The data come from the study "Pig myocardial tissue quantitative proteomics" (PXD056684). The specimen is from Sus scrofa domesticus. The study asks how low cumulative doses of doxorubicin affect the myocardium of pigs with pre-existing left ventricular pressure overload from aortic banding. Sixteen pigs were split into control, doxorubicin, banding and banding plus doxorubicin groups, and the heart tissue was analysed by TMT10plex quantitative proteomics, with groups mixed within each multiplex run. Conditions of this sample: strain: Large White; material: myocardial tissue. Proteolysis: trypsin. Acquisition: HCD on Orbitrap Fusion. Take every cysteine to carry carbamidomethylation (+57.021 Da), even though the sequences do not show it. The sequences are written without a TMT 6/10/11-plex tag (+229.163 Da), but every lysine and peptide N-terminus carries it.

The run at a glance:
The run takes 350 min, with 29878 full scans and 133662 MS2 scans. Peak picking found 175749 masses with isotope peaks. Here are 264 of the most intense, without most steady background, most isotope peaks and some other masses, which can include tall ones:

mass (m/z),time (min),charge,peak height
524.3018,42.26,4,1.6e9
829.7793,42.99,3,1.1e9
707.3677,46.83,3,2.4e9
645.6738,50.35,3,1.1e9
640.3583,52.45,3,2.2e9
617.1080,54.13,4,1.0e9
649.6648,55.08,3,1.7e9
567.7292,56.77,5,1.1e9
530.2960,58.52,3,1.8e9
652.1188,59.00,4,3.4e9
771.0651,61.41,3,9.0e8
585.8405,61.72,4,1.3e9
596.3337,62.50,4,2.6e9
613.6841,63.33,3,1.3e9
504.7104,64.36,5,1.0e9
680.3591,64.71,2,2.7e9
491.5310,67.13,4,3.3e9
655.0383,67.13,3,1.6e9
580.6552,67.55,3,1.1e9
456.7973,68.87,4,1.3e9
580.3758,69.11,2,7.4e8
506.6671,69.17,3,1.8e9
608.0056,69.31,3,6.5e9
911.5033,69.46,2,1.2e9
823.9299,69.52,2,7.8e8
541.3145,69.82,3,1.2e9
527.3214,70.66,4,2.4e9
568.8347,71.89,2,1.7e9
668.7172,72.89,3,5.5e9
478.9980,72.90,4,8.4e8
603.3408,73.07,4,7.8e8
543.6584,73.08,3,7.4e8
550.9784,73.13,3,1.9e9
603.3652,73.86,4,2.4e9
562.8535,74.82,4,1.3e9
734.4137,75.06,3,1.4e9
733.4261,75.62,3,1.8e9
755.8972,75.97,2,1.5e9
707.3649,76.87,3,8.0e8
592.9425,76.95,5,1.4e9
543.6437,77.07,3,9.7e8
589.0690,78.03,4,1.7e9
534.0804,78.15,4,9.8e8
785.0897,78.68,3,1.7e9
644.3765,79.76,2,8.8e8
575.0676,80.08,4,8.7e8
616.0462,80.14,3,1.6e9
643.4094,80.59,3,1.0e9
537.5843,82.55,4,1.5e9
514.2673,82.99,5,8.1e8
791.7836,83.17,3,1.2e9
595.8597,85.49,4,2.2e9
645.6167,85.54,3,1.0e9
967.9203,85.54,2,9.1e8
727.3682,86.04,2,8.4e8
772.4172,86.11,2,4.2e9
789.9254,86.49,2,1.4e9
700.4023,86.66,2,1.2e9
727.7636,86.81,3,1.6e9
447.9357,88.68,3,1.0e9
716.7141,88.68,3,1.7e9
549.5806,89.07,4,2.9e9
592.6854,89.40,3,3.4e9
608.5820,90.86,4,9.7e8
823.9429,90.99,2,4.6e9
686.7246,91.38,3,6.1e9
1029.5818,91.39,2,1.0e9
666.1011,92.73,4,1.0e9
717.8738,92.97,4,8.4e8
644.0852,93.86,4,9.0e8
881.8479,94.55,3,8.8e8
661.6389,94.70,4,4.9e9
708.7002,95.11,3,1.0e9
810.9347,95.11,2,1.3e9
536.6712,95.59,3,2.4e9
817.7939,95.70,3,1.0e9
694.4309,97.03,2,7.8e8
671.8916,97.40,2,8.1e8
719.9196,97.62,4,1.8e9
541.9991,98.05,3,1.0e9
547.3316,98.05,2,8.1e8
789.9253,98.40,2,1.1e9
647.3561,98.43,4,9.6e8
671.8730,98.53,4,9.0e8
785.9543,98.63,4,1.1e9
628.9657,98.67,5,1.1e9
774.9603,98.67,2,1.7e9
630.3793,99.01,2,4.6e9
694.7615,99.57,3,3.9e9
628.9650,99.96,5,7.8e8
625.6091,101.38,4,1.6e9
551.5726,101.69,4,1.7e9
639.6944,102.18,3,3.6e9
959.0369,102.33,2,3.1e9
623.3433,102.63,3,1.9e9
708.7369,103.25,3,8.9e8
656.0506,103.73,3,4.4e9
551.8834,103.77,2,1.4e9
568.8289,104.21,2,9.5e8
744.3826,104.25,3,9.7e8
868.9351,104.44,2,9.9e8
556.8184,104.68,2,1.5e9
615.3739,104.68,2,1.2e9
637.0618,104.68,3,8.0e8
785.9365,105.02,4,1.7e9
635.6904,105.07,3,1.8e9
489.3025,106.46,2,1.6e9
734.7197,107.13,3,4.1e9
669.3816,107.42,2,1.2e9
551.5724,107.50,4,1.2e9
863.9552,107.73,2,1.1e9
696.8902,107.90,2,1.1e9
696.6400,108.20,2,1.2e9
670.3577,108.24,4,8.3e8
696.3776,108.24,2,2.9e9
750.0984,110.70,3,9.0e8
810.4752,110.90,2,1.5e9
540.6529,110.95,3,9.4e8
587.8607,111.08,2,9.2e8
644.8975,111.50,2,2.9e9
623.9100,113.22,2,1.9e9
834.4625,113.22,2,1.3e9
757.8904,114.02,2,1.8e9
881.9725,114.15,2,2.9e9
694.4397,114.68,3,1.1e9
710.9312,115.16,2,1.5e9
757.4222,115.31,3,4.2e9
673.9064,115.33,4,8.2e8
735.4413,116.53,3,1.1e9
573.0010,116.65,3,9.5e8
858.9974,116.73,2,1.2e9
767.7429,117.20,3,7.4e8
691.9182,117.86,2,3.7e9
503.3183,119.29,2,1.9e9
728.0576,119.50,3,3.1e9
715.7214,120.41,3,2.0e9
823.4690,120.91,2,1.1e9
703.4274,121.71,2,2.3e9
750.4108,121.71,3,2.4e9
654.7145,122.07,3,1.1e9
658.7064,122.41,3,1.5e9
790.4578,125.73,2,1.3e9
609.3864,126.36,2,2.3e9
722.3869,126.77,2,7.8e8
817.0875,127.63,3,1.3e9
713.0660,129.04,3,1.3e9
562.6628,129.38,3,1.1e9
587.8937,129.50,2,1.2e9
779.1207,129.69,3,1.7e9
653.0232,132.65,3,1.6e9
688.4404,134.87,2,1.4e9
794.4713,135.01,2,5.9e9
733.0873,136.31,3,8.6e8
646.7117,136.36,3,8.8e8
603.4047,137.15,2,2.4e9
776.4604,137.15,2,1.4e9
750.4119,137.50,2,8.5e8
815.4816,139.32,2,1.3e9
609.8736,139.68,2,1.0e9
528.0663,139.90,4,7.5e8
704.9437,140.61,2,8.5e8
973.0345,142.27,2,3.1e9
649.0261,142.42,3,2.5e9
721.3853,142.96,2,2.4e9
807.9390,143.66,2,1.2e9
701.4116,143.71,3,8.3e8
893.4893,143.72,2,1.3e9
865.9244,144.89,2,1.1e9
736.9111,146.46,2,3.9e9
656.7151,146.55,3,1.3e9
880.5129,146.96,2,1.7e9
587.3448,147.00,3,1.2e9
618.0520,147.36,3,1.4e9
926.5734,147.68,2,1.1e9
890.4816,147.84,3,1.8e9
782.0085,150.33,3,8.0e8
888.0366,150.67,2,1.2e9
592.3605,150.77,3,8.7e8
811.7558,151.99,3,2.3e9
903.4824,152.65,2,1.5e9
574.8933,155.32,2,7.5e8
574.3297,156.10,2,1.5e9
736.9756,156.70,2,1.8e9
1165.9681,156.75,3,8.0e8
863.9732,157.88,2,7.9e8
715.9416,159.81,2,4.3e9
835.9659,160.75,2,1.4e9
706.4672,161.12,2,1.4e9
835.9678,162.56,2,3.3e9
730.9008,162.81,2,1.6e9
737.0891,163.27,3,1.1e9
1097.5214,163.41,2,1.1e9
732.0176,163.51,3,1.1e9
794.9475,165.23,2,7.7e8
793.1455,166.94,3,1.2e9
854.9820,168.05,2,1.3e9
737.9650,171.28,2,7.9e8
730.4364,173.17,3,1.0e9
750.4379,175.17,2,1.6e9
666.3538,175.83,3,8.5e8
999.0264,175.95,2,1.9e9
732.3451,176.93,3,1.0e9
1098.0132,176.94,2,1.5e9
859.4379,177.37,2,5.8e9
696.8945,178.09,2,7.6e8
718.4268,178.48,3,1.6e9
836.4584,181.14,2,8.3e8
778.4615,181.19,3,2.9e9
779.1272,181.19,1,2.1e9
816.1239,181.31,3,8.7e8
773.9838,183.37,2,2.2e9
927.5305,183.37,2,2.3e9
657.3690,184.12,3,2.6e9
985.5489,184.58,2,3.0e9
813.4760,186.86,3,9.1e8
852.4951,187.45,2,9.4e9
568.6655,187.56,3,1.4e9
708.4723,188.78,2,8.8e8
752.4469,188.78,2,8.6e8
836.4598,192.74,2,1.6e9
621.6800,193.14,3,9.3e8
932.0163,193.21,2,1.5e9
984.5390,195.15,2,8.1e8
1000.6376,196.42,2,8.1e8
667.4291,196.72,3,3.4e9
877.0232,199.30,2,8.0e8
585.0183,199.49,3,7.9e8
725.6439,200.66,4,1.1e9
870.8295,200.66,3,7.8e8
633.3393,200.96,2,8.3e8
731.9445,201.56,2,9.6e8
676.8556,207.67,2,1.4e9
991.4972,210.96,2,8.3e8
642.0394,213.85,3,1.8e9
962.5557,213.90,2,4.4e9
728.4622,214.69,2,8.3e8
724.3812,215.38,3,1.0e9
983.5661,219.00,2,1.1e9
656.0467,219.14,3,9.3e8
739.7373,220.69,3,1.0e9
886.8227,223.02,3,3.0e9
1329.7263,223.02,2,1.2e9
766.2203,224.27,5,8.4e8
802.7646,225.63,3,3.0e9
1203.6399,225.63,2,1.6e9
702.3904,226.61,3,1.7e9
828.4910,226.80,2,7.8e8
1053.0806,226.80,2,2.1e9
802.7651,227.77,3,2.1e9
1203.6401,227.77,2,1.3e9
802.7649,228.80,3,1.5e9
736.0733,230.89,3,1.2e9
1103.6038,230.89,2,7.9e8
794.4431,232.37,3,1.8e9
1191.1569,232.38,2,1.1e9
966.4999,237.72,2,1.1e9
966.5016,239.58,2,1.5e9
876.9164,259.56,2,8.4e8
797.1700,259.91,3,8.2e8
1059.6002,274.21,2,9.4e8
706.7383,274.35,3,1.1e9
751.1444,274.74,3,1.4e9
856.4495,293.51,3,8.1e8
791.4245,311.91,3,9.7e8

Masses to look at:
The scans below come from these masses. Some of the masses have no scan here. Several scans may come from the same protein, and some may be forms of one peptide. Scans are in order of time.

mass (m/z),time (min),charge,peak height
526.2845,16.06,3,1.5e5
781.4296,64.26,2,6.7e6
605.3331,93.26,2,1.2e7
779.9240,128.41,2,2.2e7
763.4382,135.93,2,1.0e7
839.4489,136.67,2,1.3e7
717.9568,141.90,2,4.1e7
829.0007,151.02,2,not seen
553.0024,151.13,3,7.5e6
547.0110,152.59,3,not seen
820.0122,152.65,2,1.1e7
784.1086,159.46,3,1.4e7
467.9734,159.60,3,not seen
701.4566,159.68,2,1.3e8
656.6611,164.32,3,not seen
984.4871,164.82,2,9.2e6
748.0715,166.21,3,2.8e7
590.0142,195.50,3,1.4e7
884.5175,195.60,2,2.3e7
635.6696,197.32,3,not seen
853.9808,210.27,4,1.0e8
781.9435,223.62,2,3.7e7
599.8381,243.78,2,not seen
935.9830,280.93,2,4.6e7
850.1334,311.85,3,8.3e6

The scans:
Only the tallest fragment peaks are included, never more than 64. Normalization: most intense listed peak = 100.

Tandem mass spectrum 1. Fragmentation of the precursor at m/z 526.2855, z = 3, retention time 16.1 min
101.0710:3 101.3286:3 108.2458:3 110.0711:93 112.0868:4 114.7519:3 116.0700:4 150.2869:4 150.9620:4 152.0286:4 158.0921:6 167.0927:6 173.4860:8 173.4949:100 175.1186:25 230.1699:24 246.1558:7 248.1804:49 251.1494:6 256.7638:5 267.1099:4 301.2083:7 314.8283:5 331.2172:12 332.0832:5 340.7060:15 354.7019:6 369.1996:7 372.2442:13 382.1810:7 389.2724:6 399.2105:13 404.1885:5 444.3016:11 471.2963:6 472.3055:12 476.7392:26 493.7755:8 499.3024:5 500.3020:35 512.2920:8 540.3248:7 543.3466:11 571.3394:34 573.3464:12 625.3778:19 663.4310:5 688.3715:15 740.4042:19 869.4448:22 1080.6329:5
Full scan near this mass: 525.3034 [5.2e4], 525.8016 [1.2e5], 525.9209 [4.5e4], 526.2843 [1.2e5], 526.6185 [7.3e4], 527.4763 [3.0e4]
Identified fragments: y1 +R = 175.1186, y3 +HS = 399.2105, y4 +I = 512.2920, y5 +I = 625.3778, y6 +D = 740.4042, y7 +E = 869.4448, b1 +A = 301.2083, b2 +A = 372.2442, b3 +Q = 500.3020, b4 +A = 571.3394, b5 2+ +H = 354.7019, b7 2+ +ED = 476.7392, y1-NH3 = 158.0921, y3-NH3 = 382.1810, a3 = 472.3055, a4 = 543.3466, int(IH) = 251.1494, int(HE) = 267.1099, imm Q = 101.0710, imm H = 110.0711, imm R-NH3 = 112.0868, cleaved tag = 230.1699
Putative IDs:
1. AAQAHEDIIHSR, almost certain
From: Quinone oxidoreductase (CRYZ, Q0MVN8)

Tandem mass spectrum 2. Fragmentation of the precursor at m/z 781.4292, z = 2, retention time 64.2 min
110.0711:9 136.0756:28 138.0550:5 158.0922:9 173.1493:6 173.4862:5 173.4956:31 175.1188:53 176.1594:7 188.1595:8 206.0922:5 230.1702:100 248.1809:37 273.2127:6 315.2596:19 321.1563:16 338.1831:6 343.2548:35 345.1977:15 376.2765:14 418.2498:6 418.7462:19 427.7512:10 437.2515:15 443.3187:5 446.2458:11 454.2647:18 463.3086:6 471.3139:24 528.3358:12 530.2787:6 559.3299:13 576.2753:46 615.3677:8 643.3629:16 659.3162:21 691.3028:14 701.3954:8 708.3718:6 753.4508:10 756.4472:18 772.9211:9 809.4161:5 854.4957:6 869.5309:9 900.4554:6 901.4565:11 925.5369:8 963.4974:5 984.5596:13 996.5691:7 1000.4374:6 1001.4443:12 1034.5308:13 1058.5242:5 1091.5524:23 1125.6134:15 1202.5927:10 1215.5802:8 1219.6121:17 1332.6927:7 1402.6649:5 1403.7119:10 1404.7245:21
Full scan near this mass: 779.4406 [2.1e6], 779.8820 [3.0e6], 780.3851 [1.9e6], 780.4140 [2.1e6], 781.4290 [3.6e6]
Identified fragments: y1 +R = 175.1188, y2 +Y = 338.1831, y3 +V = 437.2515, y6 +AAE = 708.3718, y7 +T = 809.4161, y9 +PQ = 1034.5308, y10 +G = 1091.5524, y11 +Q = 1219.6121, b1 +L = 343.2548, b2 +Q = 471.3139, b3 +G = 528.3358, b5 +PQ = 753.4508, b6 +T = 854.4957, b7 +A = 925.5369, b8 +A = 996.5691, b9 +E = 1125.6134, y1-NH3 = 158.0922, y2-NH3 = 321.1563, y11-NH3 = 1202.5927, a1 = 315.2596, a2 = 443.3187, precursor-NH3 2+ = 772.9211, imm Y = 136.0756, cleaved tag = 230.1702
Putative IDs:
1. LQGPQTAAEVYR, almost certain
From: Glycerol-3-phosphate dehydrogenase [NAD(+)] (GPD1L, A0A8D1BRW0)
Probably co-isolated: DTLPEDTGYYR, 2+, precursor 779.88. Ions: b2 = 446.2458, b3 = 559.3299, y5 = 659.3162, b6 = 900.4554, y8 = 1000.4374, b8 = 1058.5242

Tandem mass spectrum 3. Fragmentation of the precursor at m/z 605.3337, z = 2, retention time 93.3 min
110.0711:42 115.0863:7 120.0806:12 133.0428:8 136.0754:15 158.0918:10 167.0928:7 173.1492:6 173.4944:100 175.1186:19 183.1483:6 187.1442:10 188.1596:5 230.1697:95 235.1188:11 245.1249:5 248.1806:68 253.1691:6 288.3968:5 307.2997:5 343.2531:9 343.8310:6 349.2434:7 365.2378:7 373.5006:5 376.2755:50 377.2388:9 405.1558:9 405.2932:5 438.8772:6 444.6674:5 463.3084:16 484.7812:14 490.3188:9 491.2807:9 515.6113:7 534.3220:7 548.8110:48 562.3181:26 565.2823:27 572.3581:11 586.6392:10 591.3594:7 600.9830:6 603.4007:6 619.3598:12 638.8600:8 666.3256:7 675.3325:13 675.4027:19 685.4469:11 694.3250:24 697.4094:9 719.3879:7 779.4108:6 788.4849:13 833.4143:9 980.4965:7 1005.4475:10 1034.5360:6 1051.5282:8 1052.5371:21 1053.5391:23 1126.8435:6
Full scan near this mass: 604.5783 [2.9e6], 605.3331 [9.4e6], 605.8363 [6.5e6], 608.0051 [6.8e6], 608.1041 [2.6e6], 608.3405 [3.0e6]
Identified fragments: y1 +R = 175.1186, y6 = 719.3879, b1 +F = 377.2388, b2 +N = 491.2807, b3 +A = 562.3181, b4 +I = 675.4027, b5 +L = 788.4849, y1-NH3 = 158.0918, y2-NH3 = 245.1249, y3-NH3 = 405.1558, a1 = 349.2434, a3 = 534.3220, imm F = 120.0806, imm C(cam) = 133.0428, cleaved tag = 230.1697
Putative IDs:
1. FNAILCSR, almost certain
From: Annexin (A0A480XZU6)

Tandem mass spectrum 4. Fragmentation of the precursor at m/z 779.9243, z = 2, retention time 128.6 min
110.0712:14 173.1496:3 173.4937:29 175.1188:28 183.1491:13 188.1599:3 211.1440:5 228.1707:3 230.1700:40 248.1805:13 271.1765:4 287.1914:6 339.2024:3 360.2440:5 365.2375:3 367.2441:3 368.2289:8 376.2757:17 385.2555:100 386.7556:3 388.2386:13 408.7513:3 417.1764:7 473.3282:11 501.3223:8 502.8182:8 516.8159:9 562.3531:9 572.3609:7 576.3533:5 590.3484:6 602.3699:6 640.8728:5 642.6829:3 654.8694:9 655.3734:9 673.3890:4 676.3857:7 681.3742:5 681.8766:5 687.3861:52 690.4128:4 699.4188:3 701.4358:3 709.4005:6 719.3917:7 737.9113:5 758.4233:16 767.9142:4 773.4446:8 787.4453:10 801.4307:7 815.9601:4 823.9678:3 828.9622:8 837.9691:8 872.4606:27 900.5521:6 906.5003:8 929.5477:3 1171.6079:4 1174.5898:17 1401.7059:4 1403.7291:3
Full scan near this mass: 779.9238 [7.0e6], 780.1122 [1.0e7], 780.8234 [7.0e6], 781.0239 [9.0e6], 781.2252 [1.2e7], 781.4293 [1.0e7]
Identified fragments: y1 +R = 175.1188, y3 +PL = 385.2555, y7 = 801.4307, y8 +A = 872.4606, y11 +IAD = 1171.6079, b1 +G = 287.1914, b2 +T = 388.2386, b3 +I = 501.3223, b4 +A = 572.3609, b5 +D = 687.3861, b6 +A = 758.4233, b10 = 1174.5898, y2-NH3 = 271.1765, y3-H2O = 367.2441, y3-NH3 = 368.2289, a2 = 360.2440, a3 = 473.3282, int(PL-CO) = 183.1491, int(PL) = 211.1440, int(PGFD) = 417.1764, cleaved tag = 230.1700
Putative IDs:
1. GTIADAPGFDPLR, almost certain
From: Annexin (A0A480XZU6)

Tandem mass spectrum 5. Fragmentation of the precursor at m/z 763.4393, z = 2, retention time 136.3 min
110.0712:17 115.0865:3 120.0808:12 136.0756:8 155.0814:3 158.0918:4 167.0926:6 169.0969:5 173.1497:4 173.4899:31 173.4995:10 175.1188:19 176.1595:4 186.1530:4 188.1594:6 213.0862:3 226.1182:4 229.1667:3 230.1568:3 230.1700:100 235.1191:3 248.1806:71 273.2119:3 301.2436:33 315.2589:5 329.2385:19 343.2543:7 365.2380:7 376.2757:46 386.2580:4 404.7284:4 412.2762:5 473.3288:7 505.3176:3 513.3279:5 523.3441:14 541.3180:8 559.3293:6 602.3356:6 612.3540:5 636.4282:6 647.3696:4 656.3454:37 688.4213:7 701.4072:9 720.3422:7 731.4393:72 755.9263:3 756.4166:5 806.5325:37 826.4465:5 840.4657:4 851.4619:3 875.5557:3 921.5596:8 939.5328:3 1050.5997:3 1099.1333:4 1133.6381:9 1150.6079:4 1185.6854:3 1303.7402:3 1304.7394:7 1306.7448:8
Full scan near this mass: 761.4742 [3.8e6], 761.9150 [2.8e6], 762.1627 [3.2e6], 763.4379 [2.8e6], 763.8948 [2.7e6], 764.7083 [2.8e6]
Identified fragments: y1 +K = 376.2757, y2 +F = 523.3441, y3 +L = 636.4282, y5 +GL = 806.5325, y6 +N[Deamidated] = 921.5596, y7 +E = 1050.5997, b1 +V = 329.2385, b4 +M[Oxidation]EN[Deamidated] = 720.3422, b8 = 1150.6079, y8-CH4SO = 1133.6381, b2-CH4SO = 412.2762, b3-CH4SO = 541.3180, b4-CH4SO = 656.3454, b6-CH4SO = 826.4465, b7-CH4SO = 939.5328, a1 = 301.2436, precursor-CH4SO 2+ = 731.4393, imm F = 120.0808, cleaved tag = 230.1700
Putative IDs:
1. VM[Oxidation]EN[Deamidated]GLLFK, almost certain
From: Glycerol-3-phosphate dehydrogenase [NAD(+)] (GPD1L, A0A8D1BRW0)

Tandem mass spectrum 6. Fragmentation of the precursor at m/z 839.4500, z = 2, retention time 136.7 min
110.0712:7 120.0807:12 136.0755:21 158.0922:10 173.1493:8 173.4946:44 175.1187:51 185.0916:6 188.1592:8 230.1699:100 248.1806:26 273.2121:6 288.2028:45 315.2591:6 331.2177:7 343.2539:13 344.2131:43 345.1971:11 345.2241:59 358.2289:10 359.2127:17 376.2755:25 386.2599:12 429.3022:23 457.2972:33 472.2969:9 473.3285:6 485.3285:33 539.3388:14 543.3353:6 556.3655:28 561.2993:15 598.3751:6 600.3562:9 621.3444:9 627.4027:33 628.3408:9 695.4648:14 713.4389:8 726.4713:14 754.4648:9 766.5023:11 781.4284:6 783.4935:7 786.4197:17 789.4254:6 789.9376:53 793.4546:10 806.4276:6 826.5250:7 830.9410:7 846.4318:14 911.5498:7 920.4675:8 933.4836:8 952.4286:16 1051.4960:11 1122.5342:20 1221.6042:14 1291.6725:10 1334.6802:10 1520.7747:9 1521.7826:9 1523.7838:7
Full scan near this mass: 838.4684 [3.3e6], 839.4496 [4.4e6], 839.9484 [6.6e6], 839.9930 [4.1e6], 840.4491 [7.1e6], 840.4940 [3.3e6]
Identified fragments: y1 +R = 175.1187, y2 +L = 288.2028, y3 +G = 345.2241, y9 = 952.4286, y10 +V = 1051.4960, y11 +A = 1122.5342, y12 +V = 1221.6042, y13 +I = 1334.6802, b1 +N = 344.2131, b2 +I = 457.2972, b3 +V = 556.3655, b4 +A = 627.4027, b5 +V = 726.4713, b6 +G = 783.4935, b8 +AG = 911.5498, y1-NH3 = 158.0922, b3-NH3 = 539.3388, a2 = 429.3022, precursor-NH3 2+ = 830.9410, imm F = 120.0807, cleaved tag = 230.1699
Putative IDs:
1. NIVAVGAGFCDGLR, almost certain
From: Glycerol-3-phosphate dehydrogenase [NAD(+)] (GPD1L, A0A8D1BRW0)

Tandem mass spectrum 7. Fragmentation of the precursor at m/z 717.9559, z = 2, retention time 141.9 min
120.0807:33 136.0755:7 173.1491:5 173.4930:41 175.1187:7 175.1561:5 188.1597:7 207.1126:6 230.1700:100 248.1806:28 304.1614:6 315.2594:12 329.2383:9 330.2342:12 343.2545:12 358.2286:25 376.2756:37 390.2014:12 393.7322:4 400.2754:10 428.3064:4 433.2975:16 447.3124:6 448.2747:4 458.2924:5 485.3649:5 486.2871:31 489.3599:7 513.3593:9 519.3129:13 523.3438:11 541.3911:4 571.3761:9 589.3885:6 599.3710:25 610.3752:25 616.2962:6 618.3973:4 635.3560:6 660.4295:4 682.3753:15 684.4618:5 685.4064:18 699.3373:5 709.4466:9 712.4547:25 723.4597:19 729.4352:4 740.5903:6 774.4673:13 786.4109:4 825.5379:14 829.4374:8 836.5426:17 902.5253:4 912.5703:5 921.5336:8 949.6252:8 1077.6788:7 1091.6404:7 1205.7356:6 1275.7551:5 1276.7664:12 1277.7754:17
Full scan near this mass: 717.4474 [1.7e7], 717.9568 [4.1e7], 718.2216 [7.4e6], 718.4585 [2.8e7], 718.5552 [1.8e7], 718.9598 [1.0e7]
Identified fragments: y1 +K = 376.2756, y2 +F = 523.3438, y3 +S = 610.3752, y4 +L = 723.4597, y5 +L = 836.5426, y6 +I = 949.6252, y7 +Q = 1077.6788, b1 +Q = 358.2286, b2 +Q = 486.2871, b3 +I = 599.3710, b4 +L = 712.4547, b5 +L = 825.5379, b6 +S = 912.5703, a1 = 330.2342, a2 = 458.2924, a3 = 571.3761, a4 = 684.4618, precursor-NH3 2+ = 709.4466, imm F = 120.0807, cleaved tag = 230.1700
Putative IDs:
1. QQILLSFK, almost certain
From: Annexin (A0A480XZU6)

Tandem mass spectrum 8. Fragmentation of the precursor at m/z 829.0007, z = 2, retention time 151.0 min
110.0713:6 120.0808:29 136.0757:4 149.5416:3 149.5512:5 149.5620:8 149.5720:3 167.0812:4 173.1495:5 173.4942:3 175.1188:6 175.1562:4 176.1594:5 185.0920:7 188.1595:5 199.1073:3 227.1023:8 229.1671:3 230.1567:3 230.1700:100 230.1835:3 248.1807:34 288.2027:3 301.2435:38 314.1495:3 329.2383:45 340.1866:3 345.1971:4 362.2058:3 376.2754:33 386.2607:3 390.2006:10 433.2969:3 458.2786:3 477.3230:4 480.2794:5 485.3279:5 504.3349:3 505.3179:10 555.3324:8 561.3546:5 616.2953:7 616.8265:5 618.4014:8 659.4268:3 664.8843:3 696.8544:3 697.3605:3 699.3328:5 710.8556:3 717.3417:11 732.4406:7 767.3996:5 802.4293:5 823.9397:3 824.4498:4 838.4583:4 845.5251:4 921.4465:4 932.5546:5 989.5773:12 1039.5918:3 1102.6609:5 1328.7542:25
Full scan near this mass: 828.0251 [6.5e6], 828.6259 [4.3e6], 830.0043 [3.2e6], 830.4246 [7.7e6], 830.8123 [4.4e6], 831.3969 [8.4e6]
Identified fragments: y1 +K = 376.2754, y2 +E = 505.3179, y3 +L = 618.4014, y4 +N = 732.4406, y5 +L = 845.5251, y6 +S = 932.5546, y7 +G = 989.5773, y8 +I = 1102.6609, y10 +PE = 1328.7542, y10 2+ = 664.8843, b1 +V = 329.2383, b3 +PE = 555.3324, b8 = 1039.5918, a1 = 301.2435, int(PEI) = 340.1866, cleaved tag = 230.1700
Putative IDs:
1. VPEIGSLNLEK, almost certain
From: FAD/NAD(P)-binding domain-containing protein (A0A8D0ZX74)

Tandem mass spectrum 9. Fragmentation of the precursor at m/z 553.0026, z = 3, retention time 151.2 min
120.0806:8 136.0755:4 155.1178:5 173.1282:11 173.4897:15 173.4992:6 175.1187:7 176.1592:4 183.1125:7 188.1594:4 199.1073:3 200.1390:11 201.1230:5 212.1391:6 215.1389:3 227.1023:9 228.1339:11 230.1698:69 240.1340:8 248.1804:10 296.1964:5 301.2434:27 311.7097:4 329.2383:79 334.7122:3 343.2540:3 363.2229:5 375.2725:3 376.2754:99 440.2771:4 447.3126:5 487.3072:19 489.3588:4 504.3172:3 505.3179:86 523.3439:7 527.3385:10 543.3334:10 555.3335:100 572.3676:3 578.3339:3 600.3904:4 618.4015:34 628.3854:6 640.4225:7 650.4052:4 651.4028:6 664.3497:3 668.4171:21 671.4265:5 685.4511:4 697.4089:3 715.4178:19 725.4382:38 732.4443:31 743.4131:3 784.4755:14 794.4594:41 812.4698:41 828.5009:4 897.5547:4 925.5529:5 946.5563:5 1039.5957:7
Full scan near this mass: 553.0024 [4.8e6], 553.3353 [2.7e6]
The same neutral mass as scan 8, at another charge and at about the same time. Recurring here: scan 8's b1, b3, b8, y1, y2, y3 and y4.
Identified fragments: y1 +K = 376.2754, y2 +E = 505.3179, y3 +L = 618.4015, y4 +N = 732.4443, b1 +V = 329.2383, b3 +PE = 555.3335, b4 +I = 668.4171, b5 +G = 725.4382, b6 +S = 812.4698, b7 +L = 925.5529, b8 +N = 1039.5957, y2-H2O = 487.3072, y3-H2O = 600.3904, y4-NH3 = 715.4178, y5-NH3 = 828.5009, b4-H2O = 650.4052, b6-H2O = 794.4594, a1 = 301.2434, a3 = 527.3385, a4 = 640.4225, a6 = 784.4755, a7 = 897.5547, int(SL-CO) = 173.1282, int(SL-H2O) = 183.1125, int(PE-CO) = 199.1073, int(LN-CO) = 200.1390, int(SL) = 201.1230, int(PE) = 227.1023, int(LN) = 228.1339, cleaved tag = 230.1698
Putative IDs:
1. VPEIGSLNLEK, almost certain
From: FAD/NAD(P)-binding domain-containing protein (A0A8D0ZX74)

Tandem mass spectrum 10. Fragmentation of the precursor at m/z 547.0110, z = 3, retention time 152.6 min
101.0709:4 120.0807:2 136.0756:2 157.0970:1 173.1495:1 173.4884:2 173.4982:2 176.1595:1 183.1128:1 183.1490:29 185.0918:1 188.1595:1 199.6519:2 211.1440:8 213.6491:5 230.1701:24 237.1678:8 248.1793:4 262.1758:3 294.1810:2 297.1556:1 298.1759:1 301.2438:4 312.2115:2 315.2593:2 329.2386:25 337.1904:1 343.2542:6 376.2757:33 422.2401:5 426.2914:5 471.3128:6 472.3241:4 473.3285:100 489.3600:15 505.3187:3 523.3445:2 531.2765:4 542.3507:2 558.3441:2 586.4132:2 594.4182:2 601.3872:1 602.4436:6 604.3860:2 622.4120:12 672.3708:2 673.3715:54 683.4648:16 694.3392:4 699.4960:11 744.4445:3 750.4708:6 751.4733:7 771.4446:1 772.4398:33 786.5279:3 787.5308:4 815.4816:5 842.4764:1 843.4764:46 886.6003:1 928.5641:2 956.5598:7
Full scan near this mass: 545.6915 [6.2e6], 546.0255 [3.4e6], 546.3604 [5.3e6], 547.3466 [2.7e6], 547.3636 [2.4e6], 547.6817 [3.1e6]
Identified fragments: y1 +K = 376.2757, y2 +P = 473.3285, y2 2+ = 237.1678, y3 +I = 586.4132, y4 +P = 683.4648, b1 +L = 343.2542, b2 +Q = 471.3128, b3 +S = 558.3441, b4 +D = 673.3715, b5 +V = 772.4398, b6 +A = 843.4764, b7 +I = 956.5598, a1 = 315.2593, a5 = 744.4445, a6 = 815.4816, a7 = 928.5641, int(IP-CO) = 183.1490, int(IP) = 211.1440, imm Q = 101.0709, cleaved tag = 230.1701
Putative IDs:
1. LQSDVAIPIPK, almost certain
From: Quinone oxidoreductase (CRYZ, Q0MVN8)
Probably co-isolated: VPPVQVSPLIK, 3+, precursor 545.69. Ions: b2 = 426.2914, y2 = 489.3600, b3 = 523.3445, y3 = 602.4436, b4 = 622.4120, y4 = 699.4960, b5 = 750.4708, y5 = 786.5279

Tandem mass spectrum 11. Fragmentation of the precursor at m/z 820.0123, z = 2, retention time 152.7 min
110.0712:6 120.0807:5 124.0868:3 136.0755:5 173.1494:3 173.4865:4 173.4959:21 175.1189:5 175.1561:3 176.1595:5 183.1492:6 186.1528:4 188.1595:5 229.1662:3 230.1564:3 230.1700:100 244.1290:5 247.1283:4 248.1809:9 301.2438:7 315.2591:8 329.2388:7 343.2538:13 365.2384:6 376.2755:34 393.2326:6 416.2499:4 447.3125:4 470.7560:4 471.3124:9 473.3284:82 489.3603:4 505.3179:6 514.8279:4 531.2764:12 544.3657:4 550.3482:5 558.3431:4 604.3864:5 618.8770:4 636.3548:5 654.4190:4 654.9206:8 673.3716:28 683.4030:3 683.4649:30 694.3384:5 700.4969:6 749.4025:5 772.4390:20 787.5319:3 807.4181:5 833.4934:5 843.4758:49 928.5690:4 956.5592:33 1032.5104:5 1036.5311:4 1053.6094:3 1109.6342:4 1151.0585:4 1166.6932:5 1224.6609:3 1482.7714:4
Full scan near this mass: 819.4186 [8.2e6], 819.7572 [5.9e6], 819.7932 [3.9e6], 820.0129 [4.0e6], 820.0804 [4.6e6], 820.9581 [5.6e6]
The same neutral mass as scan 10, at another charge and at about the same time. The peaks in common include that scan's b3, b4, b5, b6, b7, y1, y2 and y4.
Identified fragments: y1 +K = 376.2755, y2 +P = 473.3284, y4 +PI = 683.4649, b1 +L = 343.2538, b2 +Q = 471.3124, b3 +S = 558.3431, b4 +D = 673.3716, b5 +V = 772.4390, b6 +A = 843.4758, b7 +I = 956.5592, b8 +P = 1053.6094, b9 +I = 1166.6932, a1 = 315.2591, a7 = 928.5690, cleaved tag = 230.1700
Putative IDs:
1. LQSDVAIPIPK, almost certain
From: Quinone oxidoreductase (CRYZ, Q0MVN8)
Probably co-isolated: WDYLTQVEK, 2+, precursor 820.46. Ions: y2 = 505.3179, b2 = 531.2764, y3 = 604.3864, b3 = 694.3384, b4 = 807.4181, y5 = 833.4934, b6 = 1036.5311, y7 = 1109.6342, y8 = 1224.6609

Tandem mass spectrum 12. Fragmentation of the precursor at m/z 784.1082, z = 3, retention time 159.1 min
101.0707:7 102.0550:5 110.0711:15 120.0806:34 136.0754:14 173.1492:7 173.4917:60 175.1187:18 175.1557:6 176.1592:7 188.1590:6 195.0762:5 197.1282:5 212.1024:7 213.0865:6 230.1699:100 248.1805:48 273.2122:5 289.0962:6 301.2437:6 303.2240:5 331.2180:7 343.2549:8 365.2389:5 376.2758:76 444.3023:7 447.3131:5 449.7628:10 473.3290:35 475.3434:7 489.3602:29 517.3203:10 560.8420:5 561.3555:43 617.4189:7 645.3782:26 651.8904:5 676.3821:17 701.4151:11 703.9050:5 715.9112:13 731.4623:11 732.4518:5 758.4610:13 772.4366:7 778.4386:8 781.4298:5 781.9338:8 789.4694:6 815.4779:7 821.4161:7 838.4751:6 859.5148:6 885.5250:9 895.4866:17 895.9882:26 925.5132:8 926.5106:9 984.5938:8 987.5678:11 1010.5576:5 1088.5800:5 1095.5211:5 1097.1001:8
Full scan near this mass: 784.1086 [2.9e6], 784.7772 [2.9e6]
Identified fragments: y1 +K = 376.2758, y3 +GQ = 561.3555, y4 +N[Deamidated] = 676.3821, y5 +L = 789.4694, y8 2+ +KEM = 703.9050, y13 2+ = 1010.5576, b1 +T = 331.2180, b2 +I = 444.3023, b5 +EEL = 815.4779, b8 2+ +EKE = 715.9112, b9 2+ +M = 781.4298, b11 2+ +LN[Deamidated] = 895.4866, y5-NH3 = 772.4366, b6-H2O = 926.5106, a1 = 303.2240, precursor-NH3 3+ = 778.4386, imm Q = 101.0707, imm E = 102.0550, cleaved tag = 230.1699, b9 2+ 13C = 781.9338, b11 2+ 13C = 895.9882
Putative IDs:
1. TIEELEKEMLN[Deamidated]GQK, more likely than not
2. TLEELEKEMLN[Deamidated]GQK, less likely
These differ only by I and L, which have the same mass.
From: Glycerol-3-phosphate dehydrogenase [NAD(+)] (GPD1L, A0A8D1BRW0)

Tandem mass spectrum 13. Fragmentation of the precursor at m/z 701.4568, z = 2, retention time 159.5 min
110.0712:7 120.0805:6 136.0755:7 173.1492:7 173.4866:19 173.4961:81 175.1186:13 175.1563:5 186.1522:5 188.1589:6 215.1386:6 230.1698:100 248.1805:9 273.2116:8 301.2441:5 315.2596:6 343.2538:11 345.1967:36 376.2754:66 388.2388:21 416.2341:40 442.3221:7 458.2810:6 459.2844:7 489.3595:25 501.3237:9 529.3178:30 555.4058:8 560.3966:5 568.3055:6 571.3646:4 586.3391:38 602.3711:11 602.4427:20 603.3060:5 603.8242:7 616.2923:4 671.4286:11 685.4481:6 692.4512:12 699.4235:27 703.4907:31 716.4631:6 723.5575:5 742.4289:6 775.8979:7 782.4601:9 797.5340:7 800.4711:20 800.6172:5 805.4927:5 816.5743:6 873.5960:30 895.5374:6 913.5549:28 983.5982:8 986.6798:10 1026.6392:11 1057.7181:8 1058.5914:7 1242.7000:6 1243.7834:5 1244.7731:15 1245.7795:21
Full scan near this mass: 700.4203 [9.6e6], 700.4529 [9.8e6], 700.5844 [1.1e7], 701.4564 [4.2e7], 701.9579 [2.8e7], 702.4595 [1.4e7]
Identified fragments: y1 +K = 376.2754, y2 +I = 489.3595, y3 +L = 602.4427, y4 +T = 703.4907, y5 +I = 816.5743, y6 +G = 873.5960, y7 +L = 986.6798, y8 +A = 1057.7181, b1 +D = 345.1967, b2 +A = 416.2341, b3 +L = 529.3178, b4 +G = 586.3391, b5 +I = 699.4235, b6 +T = 800.4711, b7 +L = 913.5549, b8 +I = 1026.6392, b6-H2O = 782.4601, b7-H2O = 895.5374, a2 = 388.2388, a3 = 501.3237, a5 = 671.4286, precursor-H2O 2+ = 692.4512, int(IT) = 215.1386, cleaved tag = 230.1698
Putative IDs:
1. DALGITLIK, almost certain
From: Glycerol-3-phosphate dehydrogenase [NAD(+)] (GPD1L, A0A8D1BRW0)
Probably co-isolated: LVILEGELER, 2+, precursor 700.42. Ions: y1 = 175.1186, b2 = 442.3221, b3 = 555.4058, y5 = 603.3060, b5 = 797.5340, b7 = 983.5982

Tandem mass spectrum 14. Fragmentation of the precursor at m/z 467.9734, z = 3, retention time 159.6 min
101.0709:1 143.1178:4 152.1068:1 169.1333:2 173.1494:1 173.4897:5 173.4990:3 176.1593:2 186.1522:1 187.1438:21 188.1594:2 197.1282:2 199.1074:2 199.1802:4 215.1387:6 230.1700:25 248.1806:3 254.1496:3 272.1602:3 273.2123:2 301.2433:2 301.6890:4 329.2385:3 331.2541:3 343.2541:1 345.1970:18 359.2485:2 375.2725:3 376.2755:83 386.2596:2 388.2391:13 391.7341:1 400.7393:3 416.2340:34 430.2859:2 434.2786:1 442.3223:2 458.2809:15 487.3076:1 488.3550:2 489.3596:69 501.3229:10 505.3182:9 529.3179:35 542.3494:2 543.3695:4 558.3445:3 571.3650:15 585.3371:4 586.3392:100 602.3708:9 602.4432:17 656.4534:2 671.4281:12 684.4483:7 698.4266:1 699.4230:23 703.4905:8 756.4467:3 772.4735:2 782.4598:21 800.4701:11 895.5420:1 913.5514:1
The same neutral mass as scan 13, at another charge and at about the same time. Shared peaks include that scan's b4, b5, b6, b7, y1, y2, y3 and y4.
Identified fragments: y1 +K = 376.2755, y2 +I = 489.3596, y3 +L = 602.4432, y4 +T = 703.4905, b1 +D = 345.1970, b2 +A = 416.2340, b3 +L = 529.3179, b4 +G = 586.3392, b5 +I = 699.4230, b6 +T = 800.4701, b7 +L = 913.5514, y1-NH3 = 359.2485, b6-H2O = 782.4598, b7-H2O = 895.5420, a2 = 388.2391, a3 = 501.3229, a4 = 558.3445, a5 = 671.4281, a6 = 772.4735, int(IT-CO) = 187.1438, int(IT-H2O) = 197.1282, int(IT) = 215.1387, int(GIT-H2O) = 254.1496, int(GIT) = 272.1602, cleaved tag = 230.1700
Putative IDs:
1. DALGITLIK, almost certain
From: Glycerol-3-phosphate dehydrogenase [NAD(+)] (GPD1L, A0A8D1BRW0)

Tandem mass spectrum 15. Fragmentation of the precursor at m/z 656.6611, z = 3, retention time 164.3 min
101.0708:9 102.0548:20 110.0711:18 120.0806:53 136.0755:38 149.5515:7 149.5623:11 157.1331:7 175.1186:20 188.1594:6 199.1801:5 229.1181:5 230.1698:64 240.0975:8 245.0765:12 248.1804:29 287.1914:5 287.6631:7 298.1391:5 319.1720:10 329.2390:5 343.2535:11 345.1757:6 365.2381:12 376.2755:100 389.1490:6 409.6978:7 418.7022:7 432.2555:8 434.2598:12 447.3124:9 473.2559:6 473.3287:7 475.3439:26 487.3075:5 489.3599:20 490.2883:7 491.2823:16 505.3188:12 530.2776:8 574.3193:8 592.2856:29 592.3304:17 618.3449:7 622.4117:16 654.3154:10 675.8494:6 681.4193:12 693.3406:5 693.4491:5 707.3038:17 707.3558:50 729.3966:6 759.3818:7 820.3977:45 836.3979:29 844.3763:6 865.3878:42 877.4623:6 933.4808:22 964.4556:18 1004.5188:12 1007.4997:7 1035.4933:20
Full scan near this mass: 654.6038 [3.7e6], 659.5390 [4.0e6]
Identified fragments: y1 +R = 175.1186, y3 +GS = 319.1720, y4 +L = 432.2555, y5 +C = 592.2856, y7 +ID = 820.3977, y8 +I = 933.4808, y9 +A = 1004.5188, b1 +G = 287.1914, b2 +F = 434.2598, b3 +G = 491.2823, b4 +T = 592.3304, b5 +D = 707.3558, b6 +E = 836.3979, b7 +Q = 964.4556, b8 +A = 1035.4933, b4-H2O = 574.3193, a8 = 1007.4997, int(IDC) = 389.1490, imm Q = 101.0708, imm E = 102.0548, imm F = 120.0806, cleaved tag = 230.1698
Putative IDs:
1. GFGTDEQAIIDCLGSR, almost certain
From: Annexin (A0A480XZU6)

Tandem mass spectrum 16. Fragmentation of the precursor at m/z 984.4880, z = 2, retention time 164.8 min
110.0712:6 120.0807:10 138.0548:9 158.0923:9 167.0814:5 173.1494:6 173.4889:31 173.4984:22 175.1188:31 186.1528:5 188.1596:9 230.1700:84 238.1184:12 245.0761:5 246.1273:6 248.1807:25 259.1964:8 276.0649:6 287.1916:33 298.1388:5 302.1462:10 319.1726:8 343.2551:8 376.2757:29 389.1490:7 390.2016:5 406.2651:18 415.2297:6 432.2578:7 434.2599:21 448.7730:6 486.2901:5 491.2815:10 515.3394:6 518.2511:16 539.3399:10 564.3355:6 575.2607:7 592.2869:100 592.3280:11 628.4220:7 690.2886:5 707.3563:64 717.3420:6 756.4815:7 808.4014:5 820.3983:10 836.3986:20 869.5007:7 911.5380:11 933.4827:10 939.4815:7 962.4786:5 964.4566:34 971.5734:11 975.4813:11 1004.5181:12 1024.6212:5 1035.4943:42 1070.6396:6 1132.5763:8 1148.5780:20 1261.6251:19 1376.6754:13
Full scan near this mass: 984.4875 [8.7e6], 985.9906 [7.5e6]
The same neutral mass as scan 15, at another charge and at about the same time. The peaks in common include that scan's b8, y1, y3, y4, y5, y7, y8 and y9.
Identified fragments: y1 +R = 175.1188, y3 +GS = 319.1726, y4 +L = 432.2578, y5 +C = 592.2869, y7 +ID = 820.3983, y8 +I = 933.4827, y9 +A = 1004.5181, y10 +Q = 1132.5763, y11 +E = 1261.6251, b1 +G = 287.1916, b2 +F = 434.2599, b3 +G = 491.2815, b4 +T = 592.3280, b5 +D = 707.3563, b6 +E = 836.3986, b7 +Q = 964.4566, b8 +A = 1035.4943, b9 +I = 1148.5780, y1-NH3 = 158.0923, y3-NH3 = 302.1462, y4-NH3 = 415.2297, y5-NH3 = 575.2607, y6-NH3 = 690.2886, a1 = 259.1964, a2 = 406.2651, a4 = 564.3355, a6 = 808.4014, precursor-H2O 2+ = 975.4813, int(DE) = 245.0761, int(DC) = 276.0649, int(IDC) = 389.1490, imm F = 120.0807, cleaved tag = 230.1700
Putative IDs:
1. GFGTDEQAIIDCLGSR, almost certain
From: Annexin (A0A480XZU6)

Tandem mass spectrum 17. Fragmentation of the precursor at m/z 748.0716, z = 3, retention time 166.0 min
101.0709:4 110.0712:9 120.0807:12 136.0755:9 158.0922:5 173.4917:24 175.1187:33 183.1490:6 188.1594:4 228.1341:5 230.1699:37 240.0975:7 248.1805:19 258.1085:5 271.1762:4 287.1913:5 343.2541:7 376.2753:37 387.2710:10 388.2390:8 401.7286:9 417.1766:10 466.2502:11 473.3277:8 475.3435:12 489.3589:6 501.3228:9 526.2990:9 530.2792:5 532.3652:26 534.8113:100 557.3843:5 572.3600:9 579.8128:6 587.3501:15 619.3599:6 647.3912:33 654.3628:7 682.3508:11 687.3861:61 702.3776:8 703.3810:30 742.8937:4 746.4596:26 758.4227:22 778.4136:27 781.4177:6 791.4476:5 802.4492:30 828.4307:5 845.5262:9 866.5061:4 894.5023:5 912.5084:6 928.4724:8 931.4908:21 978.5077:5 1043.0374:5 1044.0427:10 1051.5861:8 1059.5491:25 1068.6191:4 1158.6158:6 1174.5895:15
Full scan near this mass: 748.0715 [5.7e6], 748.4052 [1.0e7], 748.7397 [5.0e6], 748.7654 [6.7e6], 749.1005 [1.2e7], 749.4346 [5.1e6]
Compared with scan 4, this peptide measures about 683.36 Da heavier. Shared peaks include that scan's b1, b2, b3, b4, b5, b6, b10 and y1. Shifted by that mass: scan 4's y3 to 1068.6191 (y9 here).
Identified fragments: y1 +R = 175.1187, y3 +VL = 387.2710, y5 +AE = 587.3501, y6 +D = 702.3776, y9 +PLR = 1068.6191, y9 2+ = 534.8113, y13 2+ = 742.8937, y14 2+ +A = 778.4136, y18 2+ = 978.5077, b1 +G = 287.1913, b2 +T = 388.2390, b3 +I = 501.3228, b4 +A = 572.3600, b5 +D = 687.3861, b6 +A = 758.4227, b10 = 1174.5895, b14 2+ = 828.4307, b16 2+ +AE = 928.4724, y1-NH3 = 158.0922, y2-NH3 = 271.1762, y9-NH3 = 1051.5861, y9-NH3 2+ = 526.2990, a3 = 473.3277, int(ADA) = 258.1085, int(PGFD) = 417.1766, int(PLRDAE) = 682.3508, imm F = 120.0807, cleaved tag = 230.1699
Putative IDs:
1. GTIADAPGFDPLRDAEVLR, almost certain
From: Annexin (A0A480XZU6)

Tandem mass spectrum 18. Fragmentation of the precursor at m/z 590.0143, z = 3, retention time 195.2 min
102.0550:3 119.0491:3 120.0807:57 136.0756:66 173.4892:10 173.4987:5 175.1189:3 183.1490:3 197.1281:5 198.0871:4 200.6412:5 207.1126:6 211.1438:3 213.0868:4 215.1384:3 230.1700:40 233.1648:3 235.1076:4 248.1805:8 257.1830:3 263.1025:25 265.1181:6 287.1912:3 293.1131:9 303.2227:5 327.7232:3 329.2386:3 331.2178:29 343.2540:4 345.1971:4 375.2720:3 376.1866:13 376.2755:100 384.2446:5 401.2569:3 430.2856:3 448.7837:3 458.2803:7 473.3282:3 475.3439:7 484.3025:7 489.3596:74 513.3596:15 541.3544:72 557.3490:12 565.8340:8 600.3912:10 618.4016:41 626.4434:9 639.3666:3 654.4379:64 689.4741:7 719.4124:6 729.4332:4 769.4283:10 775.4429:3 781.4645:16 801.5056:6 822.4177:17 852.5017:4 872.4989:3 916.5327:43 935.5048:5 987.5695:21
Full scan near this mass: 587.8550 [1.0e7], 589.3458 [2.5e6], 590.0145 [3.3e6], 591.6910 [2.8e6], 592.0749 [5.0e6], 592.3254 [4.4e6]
Identified fragments: y1 +K = 376.2755, y2 +I = 489.3596, y3 +E = 618.4016, y4 +Y = 781.4645, y5 +A = 852.5017, y10 2+ = 719.4124, b1 +T = 331.2178, b3 +PI = 541.3544, b4 +L = 654.4379, b5 +F = 801.5056, b6 +D = 916.5327, b7 +A = 987.5695, y3-H2O = 600.3912, a1 = 303.2227, a3 = 513.3596, a4 = 626.4434, int(PI-CO) = 183.1490, int(AY-CO) = 207.1126, int(PI) = 211.1438, int(AY) = 235.1076, int(FD) = 263.1025, int(YE-CO) = 265.1181, int(YE) = 293.1131, int(LFD) = 376.1866, imm E = 102.0550, imm F = 120.0807, imm Y = 136.0756, cleaved tag = 230.1700
Putative IDs:
1. TPILFDAYEIK, almost certain
From: Annexin (A0A480XZU6)

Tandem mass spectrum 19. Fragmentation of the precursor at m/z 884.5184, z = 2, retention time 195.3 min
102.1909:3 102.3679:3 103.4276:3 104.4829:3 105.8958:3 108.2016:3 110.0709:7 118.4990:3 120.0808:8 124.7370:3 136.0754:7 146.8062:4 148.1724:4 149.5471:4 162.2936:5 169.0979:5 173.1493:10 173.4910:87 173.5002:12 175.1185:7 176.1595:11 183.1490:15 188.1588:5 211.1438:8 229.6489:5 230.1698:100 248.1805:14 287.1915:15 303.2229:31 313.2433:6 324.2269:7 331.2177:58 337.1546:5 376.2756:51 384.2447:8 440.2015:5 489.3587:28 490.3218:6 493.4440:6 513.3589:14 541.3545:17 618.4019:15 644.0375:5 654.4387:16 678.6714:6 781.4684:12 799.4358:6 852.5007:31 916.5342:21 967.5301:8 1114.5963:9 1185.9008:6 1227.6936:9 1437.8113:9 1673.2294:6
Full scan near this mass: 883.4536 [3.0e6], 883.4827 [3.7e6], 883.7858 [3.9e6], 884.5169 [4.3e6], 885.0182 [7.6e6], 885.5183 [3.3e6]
The same neutral mass as scan 18, at another charge and at about the same time. Recurring here: that scan's b3, b4, b6, y1, y2, y3, y4 and y5.
Identified fragments: y1 +K = 376.2756, y2 +I = 489.3587, y3 +E = 618.4019, y4 +Y = 781.4684, y5 +A = 852.5007, y6 +D = 967.5301, y7 +F = 1114.5963, y10 +PIL = 1437.8113, b1 +T = 331.2177, b3 +PI = 541.3545, b4 +L = 654.4387, b6 +FD = 916.5342, a1 = 303.2229, a3 = 513.3589, int(PI-CO) = 183.1490, int(PI) = 211.1438, int(PIL) = 324.2269, imm F = 120.0808, imm Y = 136.0754, cleaved tag = 230.1698
Putative IDs:
1. TPILFDAYEIK, almost certain
From: Annexin (A0A480XZU6)

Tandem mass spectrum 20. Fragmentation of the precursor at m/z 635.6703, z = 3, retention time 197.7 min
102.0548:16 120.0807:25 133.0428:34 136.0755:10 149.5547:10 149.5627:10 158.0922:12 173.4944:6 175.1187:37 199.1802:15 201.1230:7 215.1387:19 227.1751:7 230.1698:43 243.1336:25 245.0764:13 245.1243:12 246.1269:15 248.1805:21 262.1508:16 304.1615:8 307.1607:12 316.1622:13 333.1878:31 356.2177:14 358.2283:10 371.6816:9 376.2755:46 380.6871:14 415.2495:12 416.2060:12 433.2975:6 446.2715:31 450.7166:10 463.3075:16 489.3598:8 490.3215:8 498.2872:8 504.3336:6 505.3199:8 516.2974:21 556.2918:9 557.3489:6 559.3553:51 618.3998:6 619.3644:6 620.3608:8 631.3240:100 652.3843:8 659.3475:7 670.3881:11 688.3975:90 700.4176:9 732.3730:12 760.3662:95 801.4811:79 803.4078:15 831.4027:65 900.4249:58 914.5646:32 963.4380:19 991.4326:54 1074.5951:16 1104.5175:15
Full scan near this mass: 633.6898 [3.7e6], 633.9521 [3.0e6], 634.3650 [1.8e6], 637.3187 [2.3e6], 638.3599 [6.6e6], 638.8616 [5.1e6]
Identified fragments: y1 +R = 175.1187, y2 +S = 262.1508, y3 +A = 333.1878, y4 +L = 446.2715, y5 +I = 559.3553, y6 +E = 688.3975, y7 +I = 801.4811, y8 +L = 914.5646, y9 +C = 1074.5951, b2 +GA = 358.2283, b3 +G = 415.2495, b4 +T = 516.2974, b5 +D = 631.3240, b6 +E = 760.3662, b7 +A = 831.4027, b8 +C = 991.4326, b9 +L = 1104.5175, y1-NH3 = 158.0922, y2-NH3 = 245.1243, y3-NH3 = 316.1622, y6-H2O = 670.3881, b4-H2O = 498.2872, a6 = 732.3730, a7 = 803.4078, a8 = 963.4380, int(LI-CO) = 199.1802, int(IE-CO) = 215.1387, int(LI) = 227.1751, int(IE) = 243.1336, int(DE) = 245.0764, int(LIE) = 356.2177, imm E = 102.0548, imm C(cam) = 133.0428, cleaved tag = 230.1698
Putative IDs:
1. GAGTDEACLIEILASR, almost certain
From: Annexin (A0A480XZU6)

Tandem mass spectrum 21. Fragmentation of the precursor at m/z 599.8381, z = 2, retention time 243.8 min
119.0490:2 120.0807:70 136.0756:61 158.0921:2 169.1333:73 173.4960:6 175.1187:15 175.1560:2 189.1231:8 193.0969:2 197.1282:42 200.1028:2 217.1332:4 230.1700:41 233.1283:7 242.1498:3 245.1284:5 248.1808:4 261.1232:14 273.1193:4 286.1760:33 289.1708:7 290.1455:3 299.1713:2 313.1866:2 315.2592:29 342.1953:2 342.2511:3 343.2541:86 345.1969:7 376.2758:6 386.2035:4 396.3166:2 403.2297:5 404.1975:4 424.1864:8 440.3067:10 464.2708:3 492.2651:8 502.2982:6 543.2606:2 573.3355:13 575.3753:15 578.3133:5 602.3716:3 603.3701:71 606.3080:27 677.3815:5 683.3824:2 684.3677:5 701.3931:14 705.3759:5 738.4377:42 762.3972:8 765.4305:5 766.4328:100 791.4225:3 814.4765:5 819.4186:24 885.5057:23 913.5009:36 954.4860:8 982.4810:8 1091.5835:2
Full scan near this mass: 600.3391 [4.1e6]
Identified fragments: y2 +VA = 189.1231, y3 +P = 286.1760, b1 +L = 343.2541, b2 +P = 440.3067, b3 +Y = 603.3701, b4 +Y = 766.4328, b5 +F = 913.5009, a1 = 315.2592, a3 = 575.3753, a4 = 738.4377, a5 = 885.5057, int(PV-CO) = 169.1333, int(PV) = 197.1282, int(FP-CO) = 217.1332, int(PY-CO) = 233.1283, int(FP) = 245.1284, int(PY) = 261.1232, int(PYY) = 424.1864, imm F = 120.0807, imm Y = 136.0756, cleaved tag = 230.1700
Putative IDs:
1. LPYYFPVA, almost certain
From: a variant or close relative of Mono-ADP ribosylhydrolase 1 (MACROD1, A0A8D1EX93)
Probably co-isolated: DFNVGGYIQAVLDR, 3+, precursor 599.32. Ions: y1 = 175.1187, y2 = 290.1455, y3 = 403.2297, b2 = 492.2651, y4 = 502.2982, y5 = 573.3355, b3 = 606.3080, y6 = 701.3931, b4 = 705.3759, b5 = 762.3972, y7 = 814.4765, b6 = 819.4186, b7 = 982.4810, y10 = 1091.5835

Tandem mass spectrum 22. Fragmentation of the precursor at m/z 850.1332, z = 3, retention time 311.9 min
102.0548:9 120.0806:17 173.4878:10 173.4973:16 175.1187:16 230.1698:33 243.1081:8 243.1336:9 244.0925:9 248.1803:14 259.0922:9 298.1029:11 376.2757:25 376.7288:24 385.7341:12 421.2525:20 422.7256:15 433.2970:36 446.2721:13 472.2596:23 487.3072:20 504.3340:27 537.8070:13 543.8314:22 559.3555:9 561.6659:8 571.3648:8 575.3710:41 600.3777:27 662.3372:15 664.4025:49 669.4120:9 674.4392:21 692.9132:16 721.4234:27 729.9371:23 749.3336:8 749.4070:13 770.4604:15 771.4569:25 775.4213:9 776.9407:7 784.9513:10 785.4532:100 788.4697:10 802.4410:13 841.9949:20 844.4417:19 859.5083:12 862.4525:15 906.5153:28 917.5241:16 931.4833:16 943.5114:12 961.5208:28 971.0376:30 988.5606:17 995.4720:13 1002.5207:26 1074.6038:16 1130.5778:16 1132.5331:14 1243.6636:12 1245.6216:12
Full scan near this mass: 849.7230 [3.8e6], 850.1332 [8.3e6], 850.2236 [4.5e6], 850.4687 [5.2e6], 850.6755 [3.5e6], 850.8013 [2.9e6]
Identified fragments: y1 +K = 376.2757, y2 +G = 433.2970, y3 +A = 504.3340, y4 +A = 575.3710, y5 +V = 674.4392, y7 +NE = 917.5241, y8 +A = 988.5606, b4 = 662.3372, b5 +I = 775.4213, b6 +S = 862.4525, b7 +V = 961.5208, b8 +L = 1074.6038, y3-NH3 = 487.3072, b6-H2O = 844.4417, b7-H2O = 943.5114, int(GAN) = 243.1081, imm E = 102.0548, cleaved tag = 230.1698
Putative IDs:
1. M[Oxidation]GIDISVLMGANIANEVAAGK, almost certain
From: Glycerol-3-phosphate dehydrogenase [NAD(+)] (GPD1L, A0A8D1BRW0)
Probably co-isolated: KLEEQLQGGQIEEVILQAENELSLAR, 4+, precursor 849.72. Ions: y1 = 175.1187, y4 = 446.2721, y5 = 559.3555, y7 = 802.4410, y8 = 931.4833, y9 = 1002.5207, y10 = 1130.5778, y11 = 1243.6636

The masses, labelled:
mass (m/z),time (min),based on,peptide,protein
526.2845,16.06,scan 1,AAQAHEDIIHSR,CRYZ
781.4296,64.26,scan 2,LQGPQTAAEVYR,GPD1L
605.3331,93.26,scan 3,FNAILCSR,Annexin (A0A480XZU6)
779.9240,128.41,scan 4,GTIADAPGFDPLR,Annexin (A0A480XZU6)
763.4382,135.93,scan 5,VM[Oxidation]EN[Deamidated]GLLFK,GPD1L
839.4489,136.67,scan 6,NIVAVGAGFCDGLR,GPD1L
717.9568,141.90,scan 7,QQILLSFK,Annexin (A0A480XZU6)
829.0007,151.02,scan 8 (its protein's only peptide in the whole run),VPEIGSLNLEK,FAD/NAD(P)-binding domain-containing protein (A0A8D0ZX74) (rests on one peptide)
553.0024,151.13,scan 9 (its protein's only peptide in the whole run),VPEIGSLNLEK,FAD/NAD(P)-binding domain-containing protein (A0A8D0ZX74) (rests on one peptide)
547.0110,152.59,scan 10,LQSDVAIPIPK,CRYZ
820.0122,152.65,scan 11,LQSDVAIPIPK,CRYZ
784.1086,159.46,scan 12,TIEELEKEMLN[Deamidated]GQK (I or L uncertain),GPD1L
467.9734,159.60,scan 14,DALGITLIK,GPD1L
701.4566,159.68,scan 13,DALGITLIK,GPD1L
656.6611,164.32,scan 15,GFGTDEQAIIDCLGSR,Annexin (A0A480XZU6)
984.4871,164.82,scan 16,GFGTDEQAIIDCLGSR,Annexin (A0A480XZU6)
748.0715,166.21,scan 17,GTIADAPGFDPLRDAEVLR,Annexin (A0A480XZU6)
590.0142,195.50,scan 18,TPILFDAYEIK,Annexin (A0A480XZU6)
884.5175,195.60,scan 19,TPILFDAYEIK,Annexin (A0A480XZU6)
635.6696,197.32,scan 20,GAGTDEACLIEILASR,Annexin (A0A480XZU6)
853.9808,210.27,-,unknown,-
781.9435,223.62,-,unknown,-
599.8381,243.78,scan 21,LPYYFPVA,a variant or close relative of MACROD1
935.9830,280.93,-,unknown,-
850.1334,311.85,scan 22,M[Oxidation]GIDISVLMGANIANEVAAGK,GPD1L

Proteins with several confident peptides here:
- Scans 1, 10 and 11: 2 peptides of Quinone oxidoreductase (CRYZ, Q0MVN8). These scans cover residues 24-34 and 308-319 of its 329 residues.
- Scans 2, 5, 6, 12, 13, 14 and 22: 6 peptides of Glycerol-3-phosphate dehydrogenase [NAD(+)] (GPD1L, A0A8D1BRW0). These scans cover residues 143-151, 171-191, 201-209, 236-249 and 314-339 of its 380 residues.
- Scans 3, 4, 7, 15, 16, 17, 18, 19 and 20: 7 peptides of Annexin (A0A480XZU6). These scans cover residues 271-289, 294-309, 315-322, 351-361, 366-381 and 458-465 of its 584 residues.